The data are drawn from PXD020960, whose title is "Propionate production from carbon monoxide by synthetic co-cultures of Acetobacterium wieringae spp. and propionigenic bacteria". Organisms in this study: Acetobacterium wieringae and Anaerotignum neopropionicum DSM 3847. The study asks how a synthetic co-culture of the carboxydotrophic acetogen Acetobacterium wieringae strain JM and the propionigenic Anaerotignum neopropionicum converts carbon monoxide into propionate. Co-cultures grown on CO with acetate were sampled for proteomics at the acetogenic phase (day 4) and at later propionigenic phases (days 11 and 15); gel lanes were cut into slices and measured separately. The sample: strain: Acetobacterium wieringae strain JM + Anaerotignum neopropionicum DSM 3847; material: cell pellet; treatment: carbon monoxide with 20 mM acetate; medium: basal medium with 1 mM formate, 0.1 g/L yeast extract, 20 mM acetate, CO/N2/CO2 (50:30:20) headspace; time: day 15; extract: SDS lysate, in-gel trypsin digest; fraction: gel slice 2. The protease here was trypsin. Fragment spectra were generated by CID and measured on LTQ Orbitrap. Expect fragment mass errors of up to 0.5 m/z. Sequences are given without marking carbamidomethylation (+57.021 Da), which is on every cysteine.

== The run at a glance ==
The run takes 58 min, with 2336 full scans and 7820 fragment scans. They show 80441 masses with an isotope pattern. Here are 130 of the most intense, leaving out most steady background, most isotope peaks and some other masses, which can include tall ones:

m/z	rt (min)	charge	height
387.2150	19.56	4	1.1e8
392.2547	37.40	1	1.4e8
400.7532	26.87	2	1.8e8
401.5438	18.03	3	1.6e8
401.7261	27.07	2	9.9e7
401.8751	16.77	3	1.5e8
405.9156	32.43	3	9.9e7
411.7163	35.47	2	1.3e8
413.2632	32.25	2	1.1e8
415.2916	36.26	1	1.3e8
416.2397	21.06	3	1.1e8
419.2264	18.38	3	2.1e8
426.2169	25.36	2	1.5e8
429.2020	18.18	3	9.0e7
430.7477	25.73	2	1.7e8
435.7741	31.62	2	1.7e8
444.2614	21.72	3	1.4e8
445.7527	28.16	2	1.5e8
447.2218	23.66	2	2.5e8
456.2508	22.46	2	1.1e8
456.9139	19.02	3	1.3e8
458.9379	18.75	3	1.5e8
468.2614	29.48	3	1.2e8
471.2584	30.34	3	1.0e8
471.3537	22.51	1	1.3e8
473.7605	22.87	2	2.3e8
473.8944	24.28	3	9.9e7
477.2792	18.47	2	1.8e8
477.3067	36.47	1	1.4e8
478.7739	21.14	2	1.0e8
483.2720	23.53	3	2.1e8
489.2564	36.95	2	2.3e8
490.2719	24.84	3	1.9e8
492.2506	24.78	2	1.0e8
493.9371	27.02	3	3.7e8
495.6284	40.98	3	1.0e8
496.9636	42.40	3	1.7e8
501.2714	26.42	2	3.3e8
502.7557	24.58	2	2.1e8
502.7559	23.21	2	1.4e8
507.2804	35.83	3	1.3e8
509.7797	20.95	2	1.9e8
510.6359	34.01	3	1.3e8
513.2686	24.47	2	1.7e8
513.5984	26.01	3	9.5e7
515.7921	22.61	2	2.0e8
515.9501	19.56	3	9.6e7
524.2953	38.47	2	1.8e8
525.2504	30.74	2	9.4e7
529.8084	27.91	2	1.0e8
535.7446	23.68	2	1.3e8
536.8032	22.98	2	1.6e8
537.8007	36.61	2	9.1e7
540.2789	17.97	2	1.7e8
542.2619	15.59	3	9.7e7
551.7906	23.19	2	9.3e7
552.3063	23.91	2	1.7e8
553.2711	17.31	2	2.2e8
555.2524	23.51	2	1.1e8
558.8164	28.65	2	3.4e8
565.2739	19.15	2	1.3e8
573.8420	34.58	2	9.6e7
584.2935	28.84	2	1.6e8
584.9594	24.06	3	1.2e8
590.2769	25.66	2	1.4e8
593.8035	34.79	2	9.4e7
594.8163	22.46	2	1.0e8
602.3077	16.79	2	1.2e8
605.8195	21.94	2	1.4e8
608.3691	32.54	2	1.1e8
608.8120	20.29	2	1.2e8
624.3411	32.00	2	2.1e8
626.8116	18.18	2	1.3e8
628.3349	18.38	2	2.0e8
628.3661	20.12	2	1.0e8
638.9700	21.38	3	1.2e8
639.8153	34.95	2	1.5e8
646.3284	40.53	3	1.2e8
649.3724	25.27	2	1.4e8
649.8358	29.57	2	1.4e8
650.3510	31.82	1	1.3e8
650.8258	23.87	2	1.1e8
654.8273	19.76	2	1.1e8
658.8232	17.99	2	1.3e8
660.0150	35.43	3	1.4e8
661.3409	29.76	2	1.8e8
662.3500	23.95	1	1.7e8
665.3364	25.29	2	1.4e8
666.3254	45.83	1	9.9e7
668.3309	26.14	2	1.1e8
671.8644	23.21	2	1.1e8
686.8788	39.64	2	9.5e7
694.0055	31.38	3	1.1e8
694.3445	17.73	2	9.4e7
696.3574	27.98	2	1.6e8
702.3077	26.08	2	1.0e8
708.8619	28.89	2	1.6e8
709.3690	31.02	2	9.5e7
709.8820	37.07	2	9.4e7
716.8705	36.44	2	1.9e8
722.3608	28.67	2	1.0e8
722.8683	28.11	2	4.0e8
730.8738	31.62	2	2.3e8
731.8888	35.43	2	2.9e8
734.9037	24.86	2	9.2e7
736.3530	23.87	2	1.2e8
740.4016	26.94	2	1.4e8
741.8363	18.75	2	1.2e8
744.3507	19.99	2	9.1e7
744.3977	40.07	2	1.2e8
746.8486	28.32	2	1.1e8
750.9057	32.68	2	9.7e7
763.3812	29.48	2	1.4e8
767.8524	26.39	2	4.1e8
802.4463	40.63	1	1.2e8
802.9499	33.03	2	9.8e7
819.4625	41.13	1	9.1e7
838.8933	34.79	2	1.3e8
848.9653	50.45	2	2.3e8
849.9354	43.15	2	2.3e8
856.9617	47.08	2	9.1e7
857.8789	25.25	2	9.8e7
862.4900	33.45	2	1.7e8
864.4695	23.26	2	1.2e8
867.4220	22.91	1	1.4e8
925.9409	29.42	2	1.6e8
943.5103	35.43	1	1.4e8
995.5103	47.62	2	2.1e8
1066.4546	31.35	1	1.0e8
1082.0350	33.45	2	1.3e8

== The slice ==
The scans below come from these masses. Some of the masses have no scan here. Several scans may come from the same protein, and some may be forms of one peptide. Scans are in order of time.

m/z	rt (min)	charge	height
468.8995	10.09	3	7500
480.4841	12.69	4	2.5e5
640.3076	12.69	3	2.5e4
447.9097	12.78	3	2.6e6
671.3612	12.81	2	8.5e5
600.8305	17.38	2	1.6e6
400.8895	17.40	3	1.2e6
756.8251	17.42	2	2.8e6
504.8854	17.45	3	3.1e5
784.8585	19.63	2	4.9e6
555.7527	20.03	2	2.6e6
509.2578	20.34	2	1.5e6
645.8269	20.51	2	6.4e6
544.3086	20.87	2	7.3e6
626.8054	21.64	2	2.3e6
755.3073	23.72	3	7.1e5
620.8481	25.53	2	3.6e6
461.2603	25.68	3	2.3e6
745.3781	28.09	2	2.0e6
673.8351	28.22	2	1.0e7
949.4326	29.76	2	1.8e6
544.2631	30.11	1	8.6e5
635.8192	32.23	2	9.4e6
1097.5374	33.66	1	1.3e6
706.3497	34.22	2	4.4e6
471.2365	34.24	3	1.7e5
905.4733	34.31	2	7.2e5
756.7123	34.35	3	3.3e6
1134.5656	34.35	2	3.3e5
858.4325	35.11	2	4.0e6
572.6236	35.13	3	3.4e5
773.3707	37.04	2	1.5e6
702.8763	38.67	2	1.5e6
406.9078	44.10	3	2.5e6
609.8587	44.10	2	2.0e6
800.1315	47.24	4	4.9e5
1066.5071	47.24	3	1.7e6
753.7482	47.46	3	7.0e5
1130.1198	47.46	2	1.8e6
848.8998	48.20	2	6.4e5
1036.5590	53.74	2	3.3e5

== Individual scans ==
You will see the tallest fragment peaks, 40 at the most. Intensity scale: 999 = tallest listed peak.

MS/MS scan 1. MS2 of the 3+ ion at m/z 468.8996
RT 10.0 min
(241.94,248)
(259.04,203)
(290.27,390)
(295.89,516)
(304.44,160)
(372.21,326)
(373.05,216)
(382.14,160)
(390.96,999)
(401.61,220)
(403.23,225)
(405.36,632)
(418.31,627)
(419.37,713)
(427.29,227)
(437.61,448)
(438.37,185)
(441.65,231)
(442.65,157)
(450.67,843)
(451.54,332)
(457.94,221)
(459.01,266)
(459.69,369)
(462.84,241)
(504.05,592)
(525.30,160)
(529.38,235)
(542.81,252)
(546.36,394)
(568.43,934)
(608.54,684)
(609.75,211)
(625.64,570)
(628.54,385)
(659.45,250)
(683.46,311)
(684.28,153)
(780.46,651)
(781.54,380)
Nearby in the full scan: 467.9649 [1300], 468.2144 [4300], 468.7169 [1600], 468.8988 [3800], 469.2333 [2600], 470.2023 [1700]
Peak annotations: 405.36 (y3) | 568.43 (y4) | 683.46 (y5) | 780.46 (y6) | 390.96 (y6^2+) | 241.94 (b6^3+) | 419.37 (b7^2+) | 304.44 (b5-H2O^2+ or y2) | 684.28 (y5 isotope) | 781.54 (y6 isotope)
Proposed peptide: RKPENPDYTER
Match probability: 70%
Alternatives: something else - 30%
Source protein: Lysine--tRNA ligase (lysS_1, A0A136WI11, Anaerotignum neopropionicum), if the peptide is right

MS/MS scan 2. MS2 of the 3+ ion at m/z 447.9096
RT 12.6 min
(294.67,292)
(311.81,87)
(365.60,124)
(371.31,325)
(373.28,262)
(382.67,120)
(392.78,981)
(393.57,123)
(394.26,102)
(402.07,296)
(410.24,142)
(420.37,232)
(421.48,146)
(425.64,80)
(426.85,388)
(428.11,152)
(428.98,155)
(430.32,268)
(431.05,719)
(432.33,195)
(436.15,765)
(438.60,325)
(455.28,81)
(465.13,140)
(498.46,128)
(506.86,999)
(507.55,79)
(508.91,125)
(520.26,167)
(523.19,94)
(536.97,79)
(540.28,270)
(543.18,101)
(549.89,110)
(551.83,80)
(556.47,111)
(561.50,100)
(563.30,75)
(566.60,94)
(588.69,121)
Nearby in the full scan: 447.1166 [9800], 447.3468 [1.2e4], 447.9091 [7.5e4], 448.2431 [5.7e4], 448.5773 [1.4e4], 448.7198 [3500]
Peak annotations: 373.28 (y3) | 392.78 (y7^2+) | 506.86 (y9^2+) | 556.47 (y10^2+) | 371.31 (y10^3+) | 540.28 (b5-H2O)
Proposed peptide: ETVNNPVSKPTR
Match probability: 90%
Source protein: HAMP domain-containing protein (FXB42_00665, A0A5D0WVI5, Acetobacterium wieringae)

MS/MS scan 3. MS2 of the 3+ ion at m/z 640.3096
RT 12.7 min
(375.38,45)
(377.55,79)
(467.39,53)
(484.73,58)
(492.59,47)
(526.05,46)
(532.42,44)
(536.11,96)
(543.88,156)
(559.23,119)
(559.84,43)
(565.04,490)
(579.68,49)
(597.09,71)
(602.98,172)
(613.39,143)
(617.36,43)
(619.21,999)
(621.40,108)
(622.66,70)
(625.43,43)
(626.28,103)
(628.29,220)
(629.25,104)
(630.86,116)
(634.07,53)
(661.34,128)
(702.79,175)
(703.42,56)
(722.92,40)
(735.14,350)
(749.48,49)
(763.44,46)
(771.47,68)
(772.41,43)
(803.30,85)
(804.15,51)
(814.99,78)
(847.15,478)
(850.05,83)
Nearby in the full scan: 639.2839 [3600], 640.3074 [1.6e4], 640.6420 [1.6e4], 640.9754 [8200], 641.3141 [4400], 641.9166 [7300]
Peak annotations: 621.40 (y5) | 749.48 (y6) | 626.28 (y11^2+) | 661.34 (y12^2+) | 735.14 (y13^2+) | 803.30 (y14^2+) | 847.15 (y15^2+) | 565.04 (y15^3+) | 602.98 (y16^3+)
Proposed peptide: LLSHM[Oxidation]AGQNTTKEDMAR
Match probability: 99%
Source protein: Threonine synthase (thrC, A0A136WCP8, Anaerotignum neopropionicum)

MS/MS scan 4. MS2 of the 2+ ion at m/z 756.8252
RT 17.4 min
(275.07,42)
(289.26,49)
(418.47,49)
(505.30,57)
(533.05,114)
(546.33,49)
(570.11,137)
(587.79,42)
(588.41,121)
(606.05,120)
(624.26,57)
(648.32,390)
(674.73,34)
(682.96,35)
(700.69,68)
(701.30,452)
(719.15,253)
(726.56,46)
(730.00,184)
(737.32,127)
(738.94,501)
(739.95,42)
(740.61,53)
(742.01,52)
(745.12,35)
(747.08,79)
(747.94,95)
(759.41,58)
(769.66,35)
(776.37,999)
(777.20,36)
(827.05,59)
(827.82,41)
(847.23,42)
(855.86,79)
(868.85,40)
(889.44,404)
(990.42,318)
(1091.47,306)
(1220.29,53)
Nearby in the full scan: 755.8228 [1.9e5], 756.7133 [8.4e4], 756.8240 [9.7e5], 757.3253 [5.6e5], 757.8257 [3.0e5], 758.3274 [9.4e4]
Peak annotations: 289.26 (y2) | 533.05 (y4) | 648.32 (y5) | 776.37 (y6) | 889.44 (y7) | 990.42 (y8) | 1091.47 (y9) | 546.33 (y9^2+) | 624.26 (b5) | 737.32 (b6) | 759.41 (y6-NH3) | 275.07 (b2-H2O) | 505.30 (b4-H2O) | 606.05 (b5-H2O) | 719.15 (b6-H2O) | 847.23 (b7-H2O) | 747.94 (parent-H2O^2+) | 777.20 (y6 isotope)
Proposed peptide: EYETTIQDDENR
Match probability: 99%
Source protein: HAMP domain-containing protein (FXB42_00665, A0A5D0WVI5, Acetobacterium wieringae)

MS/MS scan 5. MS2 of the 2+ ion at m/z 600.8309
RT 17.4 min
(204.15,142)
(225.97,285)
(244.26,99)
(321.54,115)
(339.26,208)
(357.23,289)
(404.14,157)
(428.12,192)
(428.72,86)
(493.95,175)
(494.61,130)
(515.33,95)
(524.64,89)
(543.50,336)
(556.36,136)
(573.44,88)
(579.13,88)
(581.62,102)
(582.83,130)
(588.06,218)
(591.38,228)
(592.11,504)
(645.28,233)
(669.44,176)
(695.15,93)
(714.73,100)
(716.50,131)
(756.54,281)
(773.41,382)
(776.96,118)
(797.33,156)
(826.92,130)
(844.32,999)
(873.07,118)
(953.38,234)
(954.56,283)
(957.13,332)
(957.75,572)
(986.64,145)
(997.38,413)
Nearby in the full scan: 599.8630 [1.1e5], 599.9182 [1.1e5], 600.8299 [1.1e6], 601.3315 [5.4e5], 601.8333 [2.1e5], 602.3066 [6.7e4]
Peak annotations: 204.15 (y2) | 404.14 (y4) | 645.28 (y6) | 773.41 (y7) | 844.32 (y8) | 957.75 (y9) | 543.50 (y10^2+) | 244.26 (b2) | 357.23 (b3) | 428.12 (b4) | 556.36 (b5) | 669.44 (b6) | 797.33 (b7) | 997.38 (b9) | 225.97 (b2-H2O) | 339.26 (b3-H2O) | 592.11 (parent-H2O^2+)
Proposed peptide: DKLAQLQAEGK
Match probability: 99%
Source protein: Lysine--tRNA ligase (lysS_1, A0A136WI11, Anaerotignum neopropionicum)

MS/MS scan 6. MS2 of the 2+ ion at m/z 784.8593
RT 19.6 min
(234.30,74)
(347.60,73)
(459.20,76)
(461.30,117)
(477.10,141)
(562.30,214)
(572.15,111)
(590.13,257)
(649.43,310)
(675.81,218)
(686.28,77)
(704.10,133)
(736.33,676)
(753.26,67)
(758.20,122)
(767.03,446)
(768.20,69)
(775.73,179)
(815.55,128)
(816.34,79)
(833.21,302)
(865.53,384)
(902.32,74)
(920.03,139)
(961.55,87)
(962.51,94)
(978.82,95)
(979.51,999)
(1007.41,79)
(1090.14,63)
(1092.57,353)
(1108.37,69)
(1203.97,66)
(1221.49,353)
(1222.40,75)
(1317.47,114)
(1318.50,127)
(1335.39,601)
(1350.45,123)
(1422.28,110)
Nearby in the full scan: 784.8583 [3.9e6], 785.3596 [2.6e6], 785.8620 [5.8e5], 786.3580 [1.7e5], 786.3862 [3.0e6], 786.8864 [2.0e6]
Peak annotations: 234.30 (y2) | 461.30 (y4) | 562.30 (y5) | 649.43 (y6) | 736.33 (y7) | 865.53 (y8) | 979.51 (y9) | 1092.57 (y10) | 1221.49 (y11) | 1350.45 (y12) | 675.81 (y12^2+) | 477.10 (b4) | 590.13 (b5) | 704.10 (b6) | 833.21 (b7) | 920.03 (b8) | 1007.41 (b9) | 1108.37 (b10) | 1335.39 (b12) | 1422.28 (b13) | 962.51 (y9-NH3) | 459.20 (b4-H2O) | 572.15 (b5-H2O) | 686.28 (b6-H2O) | 902.32 (b8-H2O) | 1090.14 (b10-H2O) | 1317.47 (b12-H2O) | 1318.50 (b12-NH3) | 775.73 (parent-H2O^2+)
Proposed peptide: SMEEINESSTNISK
Match probability: 99%
Source protein: HAMP domain-containing protein (FXB42_00665, A0A5D0WVI5, Acetobacterium wieringae)

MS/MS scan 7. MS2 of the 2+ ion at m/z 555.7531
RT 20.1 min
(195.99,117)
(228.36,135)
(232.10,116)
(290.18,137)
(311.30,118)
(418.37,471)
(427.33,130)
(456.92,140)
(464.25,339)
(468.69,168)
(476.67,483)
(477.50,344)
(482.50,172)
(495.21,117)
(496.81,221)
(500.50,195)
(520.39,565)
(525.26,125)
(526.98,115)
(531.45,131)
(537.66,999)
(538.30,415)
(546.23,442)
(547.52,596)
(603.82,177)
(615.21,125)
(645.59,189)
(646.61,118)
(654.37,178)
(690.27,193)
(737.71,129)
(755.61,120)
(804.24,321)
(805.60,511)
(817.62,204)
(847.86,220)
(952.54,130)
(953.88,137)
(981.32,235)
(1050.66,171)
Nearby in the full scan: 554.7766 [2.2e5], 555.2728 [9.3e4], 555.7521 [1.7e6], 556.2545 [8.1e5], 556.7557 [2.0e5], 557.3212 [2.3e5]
Peak annotations: 290.18 (y2) | 418.37 (y3) | 531.45 (y4) | 645.59 (y5) | 805.60 (y6) | 952.54 (y7) | 520.39 (y8^2+)
Proposed peptide: ASFCNLQDR
Match probability: 98%
Source protein: Lysine--tRNA ligase (lysS_1, A0A136WI11, Anaerotignum neopropionicum)

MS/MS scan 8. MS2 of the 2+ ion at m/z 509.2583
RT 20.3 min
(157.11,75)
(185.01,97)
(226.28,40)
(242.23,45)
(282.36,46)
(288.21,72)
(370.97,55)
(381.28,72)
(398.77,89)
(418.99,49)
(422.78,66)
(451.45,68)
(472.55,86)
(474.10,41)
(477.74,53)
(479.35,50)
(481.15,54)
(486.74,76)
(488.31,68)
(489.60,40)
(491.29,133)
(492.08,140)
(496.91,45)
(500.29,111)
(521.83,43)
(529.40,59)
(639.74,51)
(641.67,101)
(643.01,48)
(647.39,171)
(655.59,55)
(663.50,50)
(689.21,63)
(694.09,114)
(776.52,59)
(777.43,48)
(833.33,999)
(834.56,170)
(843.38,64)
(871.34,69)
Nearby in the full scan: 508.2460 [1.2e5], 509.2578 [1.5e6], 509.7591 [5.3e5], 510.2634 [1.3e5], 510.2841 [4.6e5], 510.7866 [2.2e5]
Peak annotations: 647.39 (y5) | 833.33 (y7) | 185.01 (b2) | 242.23 (b3) | 370.97 (b4) | 871.34 (b8) | 157.11 (a2) | 843.38 (a8)
Proposed peptide: ALGEELEEK
Match probability: 99%
Source protein: Threonine synthase (thrC, A0A136WCP8, Anaerotignum neopropionicum)

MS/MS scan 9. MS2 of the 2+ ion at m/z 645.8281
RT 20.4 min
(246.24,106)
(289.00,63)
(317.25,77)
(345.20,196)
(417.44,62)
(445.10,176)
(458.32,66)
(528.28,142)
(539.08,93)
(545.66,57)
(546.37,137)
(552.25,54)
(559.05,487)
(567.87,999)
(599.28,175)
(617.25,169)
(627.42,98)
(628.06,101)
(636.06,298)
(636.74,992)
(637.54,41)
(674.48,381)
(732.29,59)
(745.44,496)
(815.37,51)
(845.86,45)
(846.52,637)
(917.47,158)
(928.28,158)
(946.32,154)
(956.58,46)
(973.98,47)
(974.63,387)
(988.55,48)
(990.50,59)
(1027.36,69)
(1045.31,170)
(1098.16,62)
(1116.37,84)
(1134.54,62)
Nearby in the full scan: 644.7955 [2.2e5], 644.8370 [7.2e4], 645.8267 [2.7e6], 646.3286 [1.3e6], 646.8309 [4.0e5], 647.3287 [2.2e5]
Peak annotations: 246.24 (y2) | 345.20 (y3) | 458.32 (y4) | 674.48 (y6) | 745.44 (y7) | 846.52 (y8) | 917.47 (y9) | 974.63 (y10) | 1134.54 (y11) | 567.87 (y11^2+) | 317.25 (b3) | 445.10 (b5) | 546.37 (b6) | 617.25 (b7) | 732.29 (b8) | 946.32 (b10) | 1045.31 (b11) | 1116.37 (b12) | 956.58 (y10-H2O) | 528.28 (b6-H2O) | 599.28 (b7-H2O) | 815.37 (b9-H2O) | 928.28 (b10-H2O) | 1027.36 (b11-H2O) | 289.00 (a3) | 559.05 (y5 or y11-H2O^2+) | 636.74 (parent-H2O^2+)
Proposed peptide: GVCGATADTIVAR
Match probability: 99%
Source protein: Carbon monoxide dehydrogenase (cooS1_1, A0A1F2PE74, Acetobacterium wieringae)

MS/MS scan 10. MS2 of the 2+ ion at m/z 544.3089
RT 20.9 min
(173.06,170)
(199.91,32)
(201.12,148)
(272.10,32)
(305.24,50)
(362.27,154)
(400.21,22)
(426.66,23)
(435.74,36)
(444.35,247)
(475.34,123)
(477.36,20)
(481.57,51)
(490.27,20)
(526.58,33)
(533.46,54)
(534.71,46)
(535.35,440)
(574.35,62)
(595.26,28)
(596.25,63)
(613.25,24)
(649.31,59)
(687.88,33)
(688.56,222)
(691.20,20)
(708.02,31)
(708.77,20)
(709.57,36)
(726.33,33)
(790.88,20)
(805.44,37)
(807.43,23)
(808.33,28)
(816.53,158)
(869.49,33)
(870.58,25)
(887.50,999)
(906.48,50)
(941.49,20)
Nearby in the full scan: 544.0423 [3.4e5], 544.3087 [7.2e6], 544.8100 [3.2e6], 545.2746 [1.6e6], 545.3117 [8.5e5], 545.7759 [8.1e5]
Peak annotations: 305.24 (y3) | 362.27 (y4) | 475.34 (y5) | 574.35 (y6) | 688.56 (y7) | 816.53 (y8) | 887.50 (y9) | 444.35 (y9^2+) | 201.12 (b2) | 272.10 (b3) | 400.21 (b4) | 613.25 (b6) | 726.33 (b7) | 941.49 (b10) | 869.49 (y9-H2O) | 595.26 (b6-H2O) | 596.25 (b6-NH3) | 173.06 (a2) | 535.35 (parent-H2O^2+)
Proposed peptide: TVAQNVLGGTK
Match probability: 99%
Source protein: Lysine--tRNA ligase (lysS_1, A0A136WI11, Anaerotignum neopropionicum)

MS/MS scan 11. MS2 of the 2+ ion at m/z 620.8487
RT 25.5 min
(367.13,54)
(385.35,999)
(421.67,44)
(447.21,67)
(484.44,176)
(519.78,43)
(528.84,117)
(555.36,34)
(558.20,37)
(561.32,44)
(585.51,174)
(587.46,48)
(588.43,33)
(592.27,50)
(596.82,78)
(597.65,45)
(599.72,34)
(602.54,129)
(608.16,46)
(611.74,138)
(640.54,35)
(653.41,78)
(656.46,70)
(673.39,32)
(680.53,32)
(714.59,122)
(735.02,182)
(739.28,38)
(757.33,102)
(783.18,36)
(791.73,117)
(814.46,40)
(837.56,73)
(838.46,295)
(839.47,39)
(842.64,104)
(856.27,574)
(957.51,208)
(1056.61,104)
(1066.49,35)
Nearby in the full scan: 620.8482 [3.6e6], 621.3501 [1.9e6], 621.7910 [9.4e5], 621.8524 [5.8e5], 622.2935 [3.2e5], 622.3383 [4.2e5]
Peak annotations: 385.35 (y3) | 484.44 (y4) | 585.51 (y5) | 714.59 (y6) | 842.64 (y7) | 957.51 (y8) | 1056.61 (y9) | 528.84 (y9^2+) | 656.46 (b6) | 757.33 (b7) | 856.27 (b8) | 1066.49 (b10) | 838.46 (b8-H2O) | 611.74 (parent-H2O^2+)
Proposed peptide: ALVDQETVPIR
Match probability: 99%
Source protein: M18 family aminopeptidase (apeA, A0A1F2PH63, Acetobacterium wieringae)

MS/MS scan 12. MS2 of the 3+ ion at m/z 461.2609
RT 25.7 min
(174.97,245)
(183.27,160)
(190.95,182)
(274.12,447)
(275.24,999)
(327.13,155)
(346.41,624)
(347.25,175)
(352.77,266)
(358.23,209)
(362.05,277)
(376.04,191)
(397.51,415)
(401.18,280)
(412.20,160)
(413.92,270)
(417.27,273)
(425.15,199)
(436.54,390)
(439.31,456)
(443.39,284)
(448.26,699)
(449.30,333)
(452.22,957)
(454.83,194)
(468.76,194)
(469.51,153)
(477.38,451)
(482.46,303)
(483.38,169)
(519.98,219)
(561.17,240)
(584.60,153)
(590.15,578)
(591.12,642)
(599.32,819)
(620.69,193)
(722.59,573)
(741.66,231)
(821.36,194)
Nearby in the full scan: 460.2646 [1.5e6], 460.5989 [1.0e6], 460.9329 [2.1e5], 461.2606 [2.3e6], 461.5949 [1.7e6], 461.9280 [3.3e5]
Peak annotations: 448.26 (y4) | 561.17 (y5) | 599.32 (y11^2+) | 722.59 (b7) | 362.05 (b7^2+) | 821.36 (b8) | 417.27 (b4-H2O) | 352.77 (b7-H2O^2+)
Proposed peptide: ALLHSAEVLTEAK
Match probability: 70%
Alternatives: something else - 30%
Source protein: Dihydrolipoyl dehydrogenase (lpd_4, A0A1F2PGV2, Acetobacterium wieringae), if the peptide is right

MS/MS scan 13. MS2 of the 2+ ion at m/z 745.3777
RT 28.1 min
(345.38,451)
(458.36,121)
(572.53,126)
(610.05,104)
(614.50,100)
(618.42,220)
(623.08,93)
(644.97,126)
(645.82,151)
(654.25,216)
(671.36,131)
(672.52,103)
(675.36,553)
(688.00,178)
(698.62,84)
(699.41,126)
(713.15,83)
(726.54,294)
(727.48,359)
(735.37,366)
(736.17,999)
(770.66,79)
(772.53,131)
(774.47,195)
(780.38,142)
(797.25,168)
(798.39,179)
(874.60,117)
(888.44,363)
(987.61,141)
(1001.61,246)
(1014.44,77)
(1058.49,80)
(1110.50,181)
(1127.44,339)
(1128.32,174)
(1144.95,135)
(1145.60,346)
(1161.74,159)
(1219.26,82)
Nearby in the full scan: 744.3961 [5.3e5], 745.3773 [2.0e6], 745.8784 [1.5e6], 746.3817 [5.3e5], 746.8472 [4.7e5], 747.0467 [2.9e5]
Peak annotations: 345.38 (y3) | 458.36 (y4) | 618.42 (y5) | 675.36 (y6) | 774.47 (y7) | 888.44 (y8) | 1001.61 (y9) | 1161.74 (y10) | 1145.60 (b11) | 572.53 (y10-H2O^2+) | 699.41 (b7-NH3) | 798.39 (b8-NH3) | 1014.44 (b10-H2O) | 736.17 (parent-H2O^2+)
Proposed peptide: LGGTCLNVGCIPTK
Match probability: 99%
Source protein: Dihydrolipoyl dehydrogenase (lpd_4, A0A1F2PGV2, Acetobacterium wieringae)

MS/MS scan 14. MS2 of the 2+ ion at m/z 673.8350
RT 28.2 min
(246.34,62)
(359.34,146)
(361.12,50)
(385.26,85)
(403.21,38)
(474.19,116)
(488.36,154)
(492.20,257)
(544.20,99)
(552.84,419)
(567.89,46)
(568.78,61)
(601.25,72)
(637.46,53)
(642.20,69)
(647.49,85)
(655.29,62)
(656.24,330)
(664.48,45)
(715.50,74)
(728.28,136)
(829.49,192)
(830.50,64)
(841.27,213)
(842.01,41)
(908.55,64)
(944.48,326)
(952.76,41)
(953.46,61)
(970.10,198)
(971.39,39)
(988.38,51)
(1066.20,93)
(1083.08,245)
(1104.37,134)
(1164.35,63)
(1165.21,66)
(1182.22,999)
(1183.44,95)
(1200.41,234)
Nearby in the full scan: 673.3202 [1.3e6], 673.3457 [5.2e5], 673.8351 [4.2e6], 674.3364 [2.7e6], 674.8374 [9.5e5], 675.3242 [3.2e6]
Peak annotations: 246.34 (y2) | 359.34 (y3) | 488.36 (y4) | 601.25 (y5) | 715.50 (y6) | 829.49 (y7) | 944.48 (y8) | 1104.37 (y9) | 552.84 (y9^2+) | 403.21 (b3) | 988.38 (b8) | 1200.41 (b10) | 385.26 (b3-H2O) | 728.28 (b6-H2O) | 841.27 (b7-H2O) | 971.39 (b8-NH3) | 830.50 (y7 isotope)
Proposed peptide: ELCDNNLELVK
Match probability: 99%
Source protein: HAMP domain-containing protein (FXB42_00665, A0A5D0WVI5, Acetobacterium wieringae)

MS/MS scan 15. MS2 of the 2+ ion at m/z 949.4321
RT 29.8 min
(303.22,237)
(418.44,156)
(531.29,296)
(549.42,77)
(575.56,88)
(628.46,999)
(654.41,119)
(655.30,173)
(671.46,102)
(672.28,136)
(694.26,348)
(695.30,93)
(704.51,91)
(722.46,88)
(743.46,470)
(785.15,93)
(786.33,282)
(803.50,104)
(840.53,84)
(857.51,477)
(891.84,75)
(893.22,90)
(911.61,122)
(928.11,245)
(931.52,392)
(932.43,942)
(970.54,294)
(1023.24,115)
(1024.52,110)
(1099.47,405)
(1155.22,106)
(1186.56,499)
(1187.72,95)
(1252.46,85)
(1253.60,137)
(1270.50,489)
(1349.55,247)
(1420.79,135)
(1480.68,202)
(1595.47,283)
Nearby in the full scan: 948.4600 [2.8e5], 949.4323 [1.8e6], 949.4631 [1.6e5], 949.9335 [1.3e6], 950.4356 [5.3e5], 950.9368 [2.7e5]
Peak annotations: 303.22 (y2) | 418.44 (y3) | 628.46 (y5) | 743.46 (y6) | 857.51 (y7) | 970.54 (y8) | 1099.47 (y9) | 1186.56 (y10) | 1420.79 (y12) | 803.50 (y14^2+) | 549.42 (b5) | 1270.50 (b11) | 1480.68 (b13) | 1595.47 (b14) | 840.53 (y7-NH3) | 694.26 (b6-H2O) | 1024.52 (b9-NH3) | 1252.46 (b11-H2O) | 1253.60 (b11-NH3) | 531.29 (y4 or b5-H2O) | 1349.55 (y11 or b12-H2O) | 1187.72 (y10 isotope)
Proposed peptide: EYANAYSELNDPIDQR
Match probability: 99%
Source protein: Lysine--tRNA ligase (lysS_1, A0A136WI11, Anaerotignum neopropionicum)

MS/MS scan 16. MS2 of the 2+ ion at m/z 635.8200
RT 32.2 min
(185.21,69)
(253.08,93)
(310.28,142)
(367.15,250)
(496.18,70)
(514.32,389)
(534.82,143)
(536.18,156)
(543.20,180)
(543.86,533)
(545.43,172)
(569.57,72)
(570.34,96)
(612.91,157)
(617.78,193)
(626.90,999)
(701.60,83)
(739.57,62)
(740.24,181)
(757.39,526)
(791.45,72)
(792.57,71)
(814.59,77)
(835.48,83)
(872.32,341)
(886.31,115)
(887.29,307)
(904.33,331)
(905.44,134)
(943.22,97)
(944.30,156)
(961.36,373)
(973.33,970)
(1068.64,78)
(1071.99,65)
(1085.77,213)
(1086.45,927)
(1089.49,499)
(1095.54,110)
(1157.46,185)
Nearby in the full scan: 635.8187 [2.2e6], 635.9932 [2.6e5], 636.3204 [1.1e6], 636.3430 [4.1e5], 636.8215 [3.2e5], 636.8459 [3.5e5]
Peak annotations: 310.28 (y2) | 367.15 (y3) | 757.39 (y6) | 872.32 (y7) | 973.33 (y8) | 1086.45 (y9) | 543.86 (y9^2+) | 1157.46 (y10) | 185.21 (b2) | 904.33 (b8) | 961.36 (b9) | 1089.49 (b10) | 545.43 (b10^2+) | 534.82 (y9-H2O^2+) | 570.34 (y10-H2O^2+) | 886.31 (b8-H2O) | 944.30 (b9-NH3) | 514.32 (b5 or y4) | 740.24 (b7-NH3 or y6-NH3) | 626.90 (parent-H2O^2+) | 905.44 (b8 isotope)
Proposed peptide: IALTDNEFGKY
Match probability: 99%
Source protein: HAMP domain-containing protein (FXB42_00665, A0A5D0WVI5, Acetobacterium wieringae)

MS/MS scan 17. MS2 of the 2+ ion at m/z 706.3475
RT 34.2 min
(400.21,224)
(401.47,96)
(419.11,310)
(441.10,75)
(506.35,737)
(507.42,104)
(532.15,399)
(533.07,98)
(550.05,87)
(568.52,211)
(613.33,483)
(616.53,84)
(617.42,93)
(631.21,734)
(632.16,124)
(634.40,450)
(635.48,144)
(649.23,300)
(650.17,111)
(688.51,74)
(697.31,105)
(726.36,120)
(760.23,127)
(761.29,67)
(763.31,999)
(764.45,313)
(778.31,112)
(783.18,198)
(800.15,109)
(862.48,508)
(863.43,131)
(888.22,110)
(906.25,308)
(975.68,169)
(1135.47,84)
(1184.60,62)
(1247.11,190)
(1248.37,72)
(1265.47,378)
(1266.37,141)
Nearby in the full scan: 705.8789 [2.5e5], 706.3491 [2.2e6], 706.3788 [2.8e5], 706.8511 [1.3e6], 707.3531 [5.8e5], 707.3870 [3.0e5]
Peak annotations: 506.35 (y4) | 634.40 (y5) | 763.31 (y6) | 862.48 (y7) | 975.68 (y8) | 1135.47 (y9) | 568.52 (y9^2+) | 550.05 (b4) | 649.23 (b5) | 778.31 (b6) | 906.25 (b7) | 1265.47 (b10) | 419.11 (b3-H2O) | 532.15 (b4-H2O) | 631.21 (b5-H2O) | 760.23 (b6-H2O) | 888.22 (b7-H2O) | 1248.37 (b10-NH3) | 697.31 (parent-H2O^2+) | 507.42 (y4 isotope) | 533.07 (b4-H2O isotope) | 632.16 (b5-H2O isotope) | 635.48 (y5 isotope) | 650.17 (b5 isotope) | 761.29 (b6-H2O isotope) | 764.45 (y6 isotope) | 863.43 (y7 isotope) | 1266.37 (b10 isotope)
Proposed peptide: EFCLVEQPYVK
Match probability: 99%
Source protein: Elongation factor Ts (tsf, A0A136WFQ3, Anaerotignum neopropionicum)

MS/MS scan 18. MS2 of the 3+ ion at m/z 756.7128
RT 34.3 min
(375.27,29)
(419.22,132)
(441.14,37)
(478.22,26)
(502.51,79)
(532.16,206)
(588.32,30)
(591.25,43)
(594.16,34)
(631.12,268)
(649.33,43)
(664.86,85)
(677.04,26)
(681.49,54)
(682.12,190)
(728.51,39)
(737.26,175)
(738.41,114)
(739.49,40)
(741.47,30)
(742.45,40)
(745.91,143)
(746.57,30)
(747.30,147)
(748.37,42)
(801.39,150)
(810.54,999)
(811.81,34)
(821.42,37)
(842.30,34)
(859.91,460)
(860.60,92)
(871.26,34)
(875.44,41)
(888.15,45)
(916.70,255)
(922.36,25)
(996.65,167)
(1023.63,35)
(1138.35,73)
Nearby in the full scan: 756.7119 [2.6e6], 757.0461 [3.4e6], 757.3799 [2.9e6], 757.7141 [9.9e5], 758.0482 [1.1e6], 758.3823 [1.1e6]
Peak annotations: 588.32 (y5) | 875.44 (y8) | 682.12 (y12^2+) | 810.54 (y14^2+) | 859.91 (y15^2+) | 916.70 (y16^2+) | 996.65 (y17^2+) | 664.86 (y17^3+) | 649.33 (b5) | 742.45 (y7-H2O) | 801.39 (y14-H2O^2+) | 419.22 (b3-H2O) | 532.16 (b4-H2O) | 737.26 (y13-H2O^2+ or y13-NH3^2+) | 745.91 (y13^2+ or b12-H2O^2+)
Proposed peptide: EFCLVEQPYVKDGDLTVQK
Match probability: 99%
Source protein: Elongation factor Ts (tsf, A0A136WFQ3, Anaerotignum neopropionicum)

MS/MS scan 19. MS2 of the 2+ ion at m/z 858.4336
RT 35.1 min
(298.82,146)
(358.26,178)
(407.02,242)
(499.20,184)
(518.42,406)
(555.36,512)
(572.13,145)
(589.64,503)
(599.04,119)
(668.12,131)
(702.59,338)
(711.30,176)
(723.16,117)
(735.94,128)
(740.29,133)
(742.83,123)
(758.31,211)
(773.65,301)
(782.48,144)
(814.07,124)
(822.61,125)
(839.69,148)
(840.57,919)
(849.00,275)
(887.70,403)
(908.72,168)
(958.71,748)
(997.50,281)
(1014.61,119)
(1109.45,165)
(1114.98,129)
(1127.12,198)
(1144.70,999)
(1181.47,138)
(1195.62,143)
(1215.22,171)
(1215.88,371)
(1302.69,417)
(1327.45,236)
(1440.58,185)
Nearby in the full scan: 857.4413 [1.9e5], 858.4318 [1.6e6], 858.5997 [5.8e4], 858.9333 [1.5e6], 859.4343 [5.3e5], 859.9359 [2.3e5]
Peak annotations: 518.42 (y4) | 589.64 (y5) | 702.59 (y6) | 773.65 (y7) | 887.70 (y8) | 958.71 (y9) | 1144.70 (y11) | 1215.88 (y12) | 1302.69 (y13) | 572.13 (b6) | 758.31 (b8) | 1014.61 (b11) | 1440.58 (b15) | 735.94 (y15-H2O^2+) | 555.36 (b6-NH3) | 740.29 (b8-H2O) | 997.50 (b11-NH3)
Proposed peptide: LNADSAGEANALAELTR
Match probability: 99%
Source protein: HAMP domain-containing protein (FXB42_00665, A0A5D0WVI5, Acetobacterium wieringae)

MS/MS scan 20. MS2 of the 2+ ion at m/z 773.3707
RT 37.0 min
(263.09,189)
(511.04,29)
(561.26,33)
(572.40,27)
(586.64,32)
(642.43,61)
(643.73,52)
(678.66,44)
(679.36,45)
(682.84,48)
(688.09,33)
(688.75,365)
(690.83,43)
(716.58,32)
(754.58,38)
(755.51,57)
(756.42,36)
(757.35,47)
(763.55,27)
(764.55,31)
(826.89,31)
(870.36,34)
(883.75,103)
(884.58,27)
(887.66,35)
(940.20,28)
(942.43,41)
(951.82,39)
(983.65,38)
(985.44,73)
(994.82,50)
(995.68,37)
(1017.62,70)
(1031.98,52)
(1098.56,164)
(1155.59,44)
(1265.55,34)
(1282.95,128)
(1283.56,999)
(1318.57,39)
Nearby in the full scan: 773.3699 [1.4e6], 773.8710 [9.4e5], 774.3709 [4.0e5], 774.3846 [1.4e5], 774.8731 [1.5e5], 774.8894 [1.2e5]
Peak annotations: 263.09 (y2) | 561.26 (y5) | 1318.57 (y12) | 757.35 (b7) | 870.36 (b8) | 985.44 (b9) | 1283.56 (b12) | 1265.55 (b12-H2O) | 1098.56 (y10 or b10) | 764.55 (parent-H2O^2+)
Proposed peptide: VQYGGHDLDLGQPF
Match probability: 99%
Source protein: Lysine--tRNA ligase (lysS_1, A0A136WI11, Anaerotignum neopropionicum)

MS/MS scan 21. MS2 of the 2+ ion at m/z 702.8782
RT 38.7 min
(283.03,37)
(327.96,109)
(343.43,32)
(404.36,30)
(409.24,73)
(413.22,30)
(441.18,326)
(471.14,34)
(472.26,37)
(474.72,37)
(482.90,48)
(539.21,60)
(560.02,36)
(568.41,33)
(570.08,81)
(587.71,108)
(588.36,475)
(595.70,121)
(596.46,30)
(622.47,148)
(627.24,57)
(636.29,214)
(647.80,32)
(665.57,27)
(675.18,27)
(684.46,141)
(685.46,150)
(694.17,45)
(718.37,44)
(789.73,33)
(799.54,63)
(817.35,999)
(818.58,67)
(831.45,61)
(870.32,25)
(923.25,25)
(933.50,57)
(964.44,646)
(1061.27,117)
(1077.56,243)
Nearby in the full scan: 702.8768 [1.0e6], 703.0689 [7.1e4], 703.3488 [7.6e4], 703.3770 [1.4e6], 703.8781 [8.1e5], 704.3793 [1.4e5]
Peak annotations: 472.26 (y4) | 817.35 (y7) | 409.24 (y7^2+) | 964.44 (y8) | 482.90 (y8^2+) | 1077.56 (y9) | 539.21 (y9^2+) | 595.70 (y10^2+) | 327.96 (b3) | 441.18 (b4) | 588.36 (b5) | 685.46 (b6) | 933.50 (b8) | 1061.27 (b9) | 570.08 (b5-H2O) | 413.22 (a4) | 636.29 (b11^2+ or y11-H2O^2+)
Proposed peptide: DVILFPTM[Oxidation]KPID
Match probability: 50%
Alternatives: DVILFPTM[Oxidation]KPLD - 50%
Mass alone cannot separate the I and L versions.
Source protein: Lysine--tRNA ligase (lysS_1, A0A136WI11, Anaerotignum neopropionicum)

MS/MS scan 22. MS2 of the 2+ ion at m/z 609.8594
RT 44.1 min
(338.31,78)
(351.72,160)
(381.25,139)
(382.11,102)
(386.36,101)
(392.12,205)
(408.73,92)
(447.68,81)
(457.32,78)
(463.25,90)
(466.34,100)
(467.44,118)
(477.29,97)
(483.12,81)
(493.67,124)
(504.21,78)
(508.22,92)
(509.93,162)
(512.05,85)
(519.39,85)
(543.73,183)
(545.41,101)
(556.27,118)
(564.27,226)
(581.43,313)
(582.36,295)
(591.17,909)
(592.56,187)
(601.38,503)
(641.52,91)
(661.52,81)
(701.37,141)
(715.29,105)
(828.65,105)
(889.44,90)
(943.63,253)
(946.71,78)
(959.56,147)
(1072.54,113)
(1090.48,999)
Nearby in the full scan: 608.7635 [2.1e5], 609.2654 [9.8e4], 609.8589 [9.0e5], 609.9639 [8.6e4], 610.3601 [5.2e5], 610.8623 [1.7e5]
Peak annotations: 715.29 (y7) | 828.65 (y8) | 943.63 (y9) | 1090.48 (y10) | 504.21 (b4) | 959.56 (b9) | 1072.54 (b10)
Proposed peptide: KFDIGDIIGIK
Match probability: 99%
Source protein: Lysine--tRNA ligase (lysS_1, A0A136WI11, Anaerotignum neopropionicum)

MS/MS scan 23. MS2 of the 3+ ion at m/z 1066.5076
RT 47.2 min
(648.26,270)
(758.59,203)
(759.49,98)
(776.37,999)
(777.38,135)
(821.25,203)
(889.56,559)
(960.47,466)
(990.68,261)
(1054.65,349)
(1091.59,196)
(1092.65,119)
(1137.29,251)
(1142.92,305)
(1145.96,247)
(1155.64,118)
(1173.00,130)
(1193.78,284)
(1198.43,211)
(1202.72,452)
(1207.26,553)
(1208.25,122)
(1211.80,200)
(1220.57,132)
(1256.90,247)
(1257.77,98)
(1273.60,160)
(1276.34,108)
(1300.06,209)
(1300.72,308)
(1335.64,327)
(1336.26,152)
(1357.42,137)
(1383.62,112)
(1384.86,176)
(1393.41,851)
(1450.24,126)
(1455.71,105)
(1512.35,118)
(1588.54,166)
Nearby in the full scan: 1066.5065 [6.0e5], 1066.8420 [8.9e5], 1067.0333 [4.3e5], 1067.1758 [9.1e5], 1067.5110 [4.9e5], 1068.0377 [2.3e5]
Against scan 4, this peptide measures about 1684.87 Da heavier. Recurring here: scan 4's y5, y6, y7 and y9.
Peak annotations: 648.26 (y5) | 776.37 (y6) | 889.56 (y7) | 1091.59 (y9) | 1220.57 (y10) | 1383.62 (y11) | 821.25 (y13^2+) | 1142.92 (y19^2+) | 1207.26 (y20^2+) | 1256.90 (y21^2+) | 1300.06 (y22^2+) | 1335.64 (y23^2+) | 1393.41 (y24^2+) | 1211.80 (b22^2+) | 1512.35 (b27^2+) | 990.68 (y8 or y26^3+) | 777.38 (y6 isotope) | 1092.65 (y9 isotope)
Proposed peptide: LDAIDASVESDNTLLKEYETTIQDDENR
Match probability: 99%
Source protein: HAMP domain-containing protein (FXB42_00665, A0A5D0WVI5, Acetobacterium wieringae)

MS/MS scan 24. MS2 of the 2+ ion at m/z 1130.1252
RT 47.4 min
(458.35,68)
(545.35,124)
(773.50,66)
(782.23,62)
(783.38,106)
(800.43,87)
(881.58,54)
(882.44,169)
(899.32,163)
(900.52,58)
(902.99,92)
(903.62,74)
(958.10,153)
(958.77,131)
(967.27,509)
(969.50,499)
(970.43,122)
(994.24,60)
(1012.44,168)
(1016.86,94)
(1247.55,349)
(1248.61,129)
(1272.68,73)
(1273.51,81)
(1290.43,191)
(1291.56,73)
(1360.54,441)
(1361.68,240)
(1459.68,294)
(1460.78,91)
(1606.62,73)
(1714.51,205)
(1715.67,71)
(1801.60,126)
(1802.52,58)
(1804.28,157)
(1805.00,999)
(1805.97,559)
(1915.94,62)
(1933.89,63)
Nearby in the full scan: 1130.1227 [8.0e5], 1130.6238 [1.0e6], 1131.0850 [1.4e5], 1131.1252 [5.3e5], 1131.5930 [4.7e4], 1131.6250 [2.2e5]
Peak annotations: 458.35 (y4) | 545.35 (y5) | 773.50 (y7) | 969.50 (y9) | 1247.55 (y11) | 1360.54 (y12) | 1459.68 (y13) | 1606.62 (y14) | 1805.00 (y16) | 902.99 (y16^2+) | 967.27 (y17^2+) | 1016.86 (y18^2+) | 800.43 (b7) | 899.32 (b8) | 1012.44 (b9) | 1290.43 (b11) | 1714.51 (b15) | 1801.60 (b16) | 1915.94 (y17-NH3) | 958.10 (y17-H2O^2+) | 782.23 (b7-H2O) | 783.38 (b7-NH3) | 881.58 (b8-H2O) | 882.44 (b8-NH3) | 994.24 (b9-H2O) | 1272.68 (b11-H2O) | 1273.51 (b11-NH3) | 970.43 (y9 isotope) | 1248.61 (y11 isotope) | 1291.56 (b11 isotope) | 1361.68 (y12 isotope) | 1460.78 (y13 isotope) | 1715.67 (b15 isotope) | 1802.52 (b16 isotope) | 1805.97 (y16 isotope)
Proposed peptide: NLVQPTFVIDYPVEVSPLTK
Match probability: 99%
Source protein: Lysine--tRNA ligase (lysS_1, A0A136WI11, Anaerotignum neopropionicum)

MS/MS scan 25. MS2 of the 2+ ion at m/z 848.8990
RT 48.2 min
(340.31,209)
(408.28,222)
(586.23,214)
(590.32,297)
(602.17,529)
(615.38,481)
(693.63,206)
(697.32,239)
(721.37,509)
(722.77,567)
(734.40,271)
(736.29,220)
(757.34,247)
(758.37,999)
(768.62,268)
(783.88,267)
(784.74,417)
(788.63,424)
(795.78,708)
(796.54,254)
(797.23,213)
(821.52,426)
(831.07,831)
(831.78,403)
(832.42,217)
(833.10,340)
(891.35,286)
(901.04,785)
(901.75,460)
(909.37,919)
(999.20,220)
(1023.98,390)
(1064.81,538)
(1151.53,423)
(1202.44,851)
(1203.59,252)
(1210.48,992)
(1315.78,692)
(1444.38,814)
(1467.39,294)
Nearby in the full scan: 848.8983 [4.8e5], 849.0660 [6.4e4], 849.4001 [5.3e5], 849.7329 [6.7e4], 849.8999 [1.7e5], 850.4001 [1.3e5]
Peak annotations: 909.37 (y8) | 1151.53 (y10) | 1202.44 (b11) | 1315.78 (b12) | 1444.38 (b13) | 891.35 (y8-H2O) | 999.20 (b9-NH3) | 1203.59 (b11 isotope)
Proposed peptide: ESQSNEIIDSVIEAY
Match probability: 85%
Alternatives: something else - 15%
Source protein: Carbon monoxide dehydrogenase (cooS1_1, A0A1F2PE74, Acetobacterium wieringae)

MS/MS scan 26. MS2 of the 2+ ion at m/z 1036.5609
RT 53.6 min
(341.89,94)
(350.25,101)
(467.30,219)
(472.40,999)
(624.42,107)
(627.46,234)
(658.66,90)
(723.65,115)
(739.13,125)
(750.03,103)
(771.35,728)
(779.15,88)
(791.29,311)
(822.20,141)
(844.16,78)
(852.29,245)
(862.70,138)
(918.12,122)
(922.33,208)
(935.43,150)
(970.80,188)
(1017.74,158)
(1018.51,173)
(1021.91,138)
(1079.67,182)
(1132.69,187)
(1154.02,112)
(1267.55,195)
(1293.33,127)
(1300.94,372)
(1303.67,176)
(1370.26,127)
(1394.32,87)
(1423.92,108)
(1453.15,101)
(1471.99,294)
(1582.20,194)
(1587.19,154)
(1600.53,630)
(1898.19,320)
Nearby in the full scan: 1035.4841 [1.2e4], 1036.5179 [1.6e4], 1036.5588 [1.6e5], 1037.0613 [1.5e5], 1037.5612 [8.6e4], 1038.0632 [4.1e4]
Peak annotations: 472.40 (y4) | 658.66 (y6) | 771.35 (y7) | 1017.74 (y9) | 1132.69 (y10) | 1587.19 (y14) | 844.16 (y15^2+) | 1471.99 (b14) | 1898.19 (b18)
Proposed peptide: GLTLTNLLNDVM[Oxidation]LGEPSIR
Match probability: 99%
Source protein: Carbon monoxide dehydrogenase (cooS1_1, A0A1F2PE74, Acetobacterium wieringae)

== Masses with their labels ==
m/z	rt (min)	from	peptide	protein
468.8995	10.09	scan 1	RKPENPDYTER (uncertain)	Lysine--tRNA ligase (A0A136WI11), if the peptide is right
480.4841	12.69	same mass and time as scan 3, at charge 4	LLSHM[Oxidation]AGQNTTKEDMAR	thrC
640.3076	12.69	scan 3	LLSHM[Oxidation]AGQNTTKEDMAR	thrC
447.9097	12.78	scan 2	ETVNNPVSKPTR	HAMP domain-containing protein (A0A5D0WVI5)
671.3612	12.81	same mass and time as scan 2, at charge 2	ETVNNPVSKPTR	HAMP domain-containing protein (A0A5D0WVI5)
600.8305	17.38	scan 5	DKLAQLQAEGK	Lysine--tRNA ligase (A0A136WI11)
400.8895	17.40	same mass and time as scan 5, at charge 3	DKLAQLQAEGK	Lysine--tRNA ligase (A0A136WI11)
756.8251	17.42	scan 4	EYETTIQDDENR	HAMP domain-containing protein (A0A5D0WVI5)
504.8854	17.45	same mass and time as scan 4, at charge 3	EYETTIQDDENR	HAMP domain-containing protein (A0A5D0WVI5)
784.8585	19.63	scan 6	SMEEINESSTNISK	HAMP domain-containing protein (A0A5D0WVI5)
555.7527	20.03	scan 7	ASFCNLQDR	Lysine--tRNA ligase (A0A136WI11)
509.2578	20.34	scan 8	ALGEELEEK	thrC
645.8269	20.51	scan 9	GVCGATADTIVAR	Carbon monoxide dehydrogenase (A0A1F2PE74)
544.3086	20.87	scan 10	TVAQNVLGGTK	Lysine--tRNA ligase (A0A136WI11)
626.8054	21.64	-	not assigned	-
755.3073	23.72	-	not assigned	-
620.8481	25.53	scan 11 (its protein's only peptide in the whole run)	ALVDQETVPIR	apeA (rests on one peptide)
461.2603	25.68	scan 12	ALLHSAEVLTEAK (uncertain)	Dihydrolipoyl dehydrogenase (A0A1F2PGV2), if the peptide is right
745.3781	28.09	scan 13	LGGTCLNVGCIPTK	Dihydrolipoyl dehydrogenase (A0A1F2PGV2)
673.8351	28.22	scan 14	ELCDNNLELVK	HAMP domain-containing protein (A0A5D0WVI5)
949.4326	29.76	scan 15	EYANAYSELNDPIDQR	Lysine--tRNA ligase (A0A136WI11)
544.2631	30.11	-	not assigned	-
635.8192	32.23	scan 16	IALTDNEFGKY	HAMP domain-containing protein (A0A5D0WVI5)
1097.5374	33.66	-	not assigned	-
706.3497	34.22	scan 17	EFCLVEQPYVK	tsf
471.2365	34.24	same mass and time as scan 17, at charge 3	EFCLVEQPYVK	tsf
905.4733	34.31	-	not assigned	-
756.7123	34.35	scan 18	EFCLVEQPYVKDGDLTVQK	tsf
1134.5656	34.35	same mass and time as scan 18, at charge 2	EFCLVEQPYVKDGDLTVQK	tsf
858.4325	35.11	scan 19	LNADSAGEANALAELTR	HAMP domain-containing protein (A0A5D0WVI5)
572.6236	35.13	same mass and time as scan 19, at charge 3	LNADSAGEANALAELTR	HAMP domain-containing protein (A0A5D0WVI5)
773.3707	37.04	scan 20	VQYGGHDLDLGQPF	Lysine--tRNA ligase (A0A136WI11)
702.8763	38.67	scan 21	DVILFPTM[Oxidation]KPID (I or L uncertain)	Lysine--tRNA ligase (A0A136WI11)
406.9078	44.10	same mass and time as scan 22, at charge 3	KFDIGDIIGIK	Lysine--tRNA ligase (A0A136WI11)
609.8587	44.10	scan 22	KFDIGDIIGIK	Lysine--tRNA ligase (A0A136WI11)
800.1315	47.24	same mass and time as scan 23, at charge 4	LDAIDASVESDNTLLKEYETTIQDDENR	HAMP domain-containing protein (A0A5D0WVI5)
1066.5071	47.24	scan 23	LDAIDASVESDNTLLKEYETTIQDDENR	HAMP domain-containing protein (A0A5D0WVI5)
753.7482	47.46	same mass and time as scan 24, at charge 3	NLVQPTFVIDYPVEVSPLTK	Lysine--tRNA ligase (A0A136WI11)
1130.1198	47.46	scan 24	NLVQPTFVIDYPVEVSPLTK	Lysine--tRNA ligase (A0A136WI11)
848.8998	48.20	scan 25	ESQSNEIIDSVIEAY	Carbon monoxide dehydrogenase (A0A1F2PE74)
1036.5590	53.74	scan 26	GLTLTNLLNDVM[Oxidation]LGEPSIR	Carbon monoxide dehydrogenase (A0A1F2PE74)

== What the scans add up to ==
- Scans 2, 4, 6, 14, 16, 19 and 23: 7 peptides of HAMP domain-containing protein (FXB42_00665, A0A5D0WVI5, Acetobacterium wieringae). These scans cover residues 86-113, 128-138, 314-330, 346-359 and 537-559 of its 559 residues.
- Scans 3 and 8: 2 peptides of Threonine synthase (thrC, A0A136WCP8, Anaerotignum neopropionicum). These scans cover residues 211-219 and 332-348 of its 488 residues.
- Scans 5, 7, 10, 15, 20, 21, 22 and 24: 8 peptides of Lysine--tRNA ligase (lysS_1, A0A136WI11, Anaerotignum neopropionicum). These scans cover residues 27-37, 81-89, 112-122, 297-321, 379-398, 418-433 and 490-501 of its 502 residues. Scan 1 may belong here too.
- Scans 9, 25 and 26: 3 peptides of Carbon monoxide dehydrogenase (cooS1_1, A0A1F2PE74, Acetobacterium wieringae). These scans cover residues 66-78, 217-235 and 375-389 of its 627 residues.
- Scans 17 and 18: 2 peptides of Elongation factor Ts (tsf, A0A136WFQ3, Anaerotignum neopropionicum). These scans cover residues 249-267 of its 310 residues.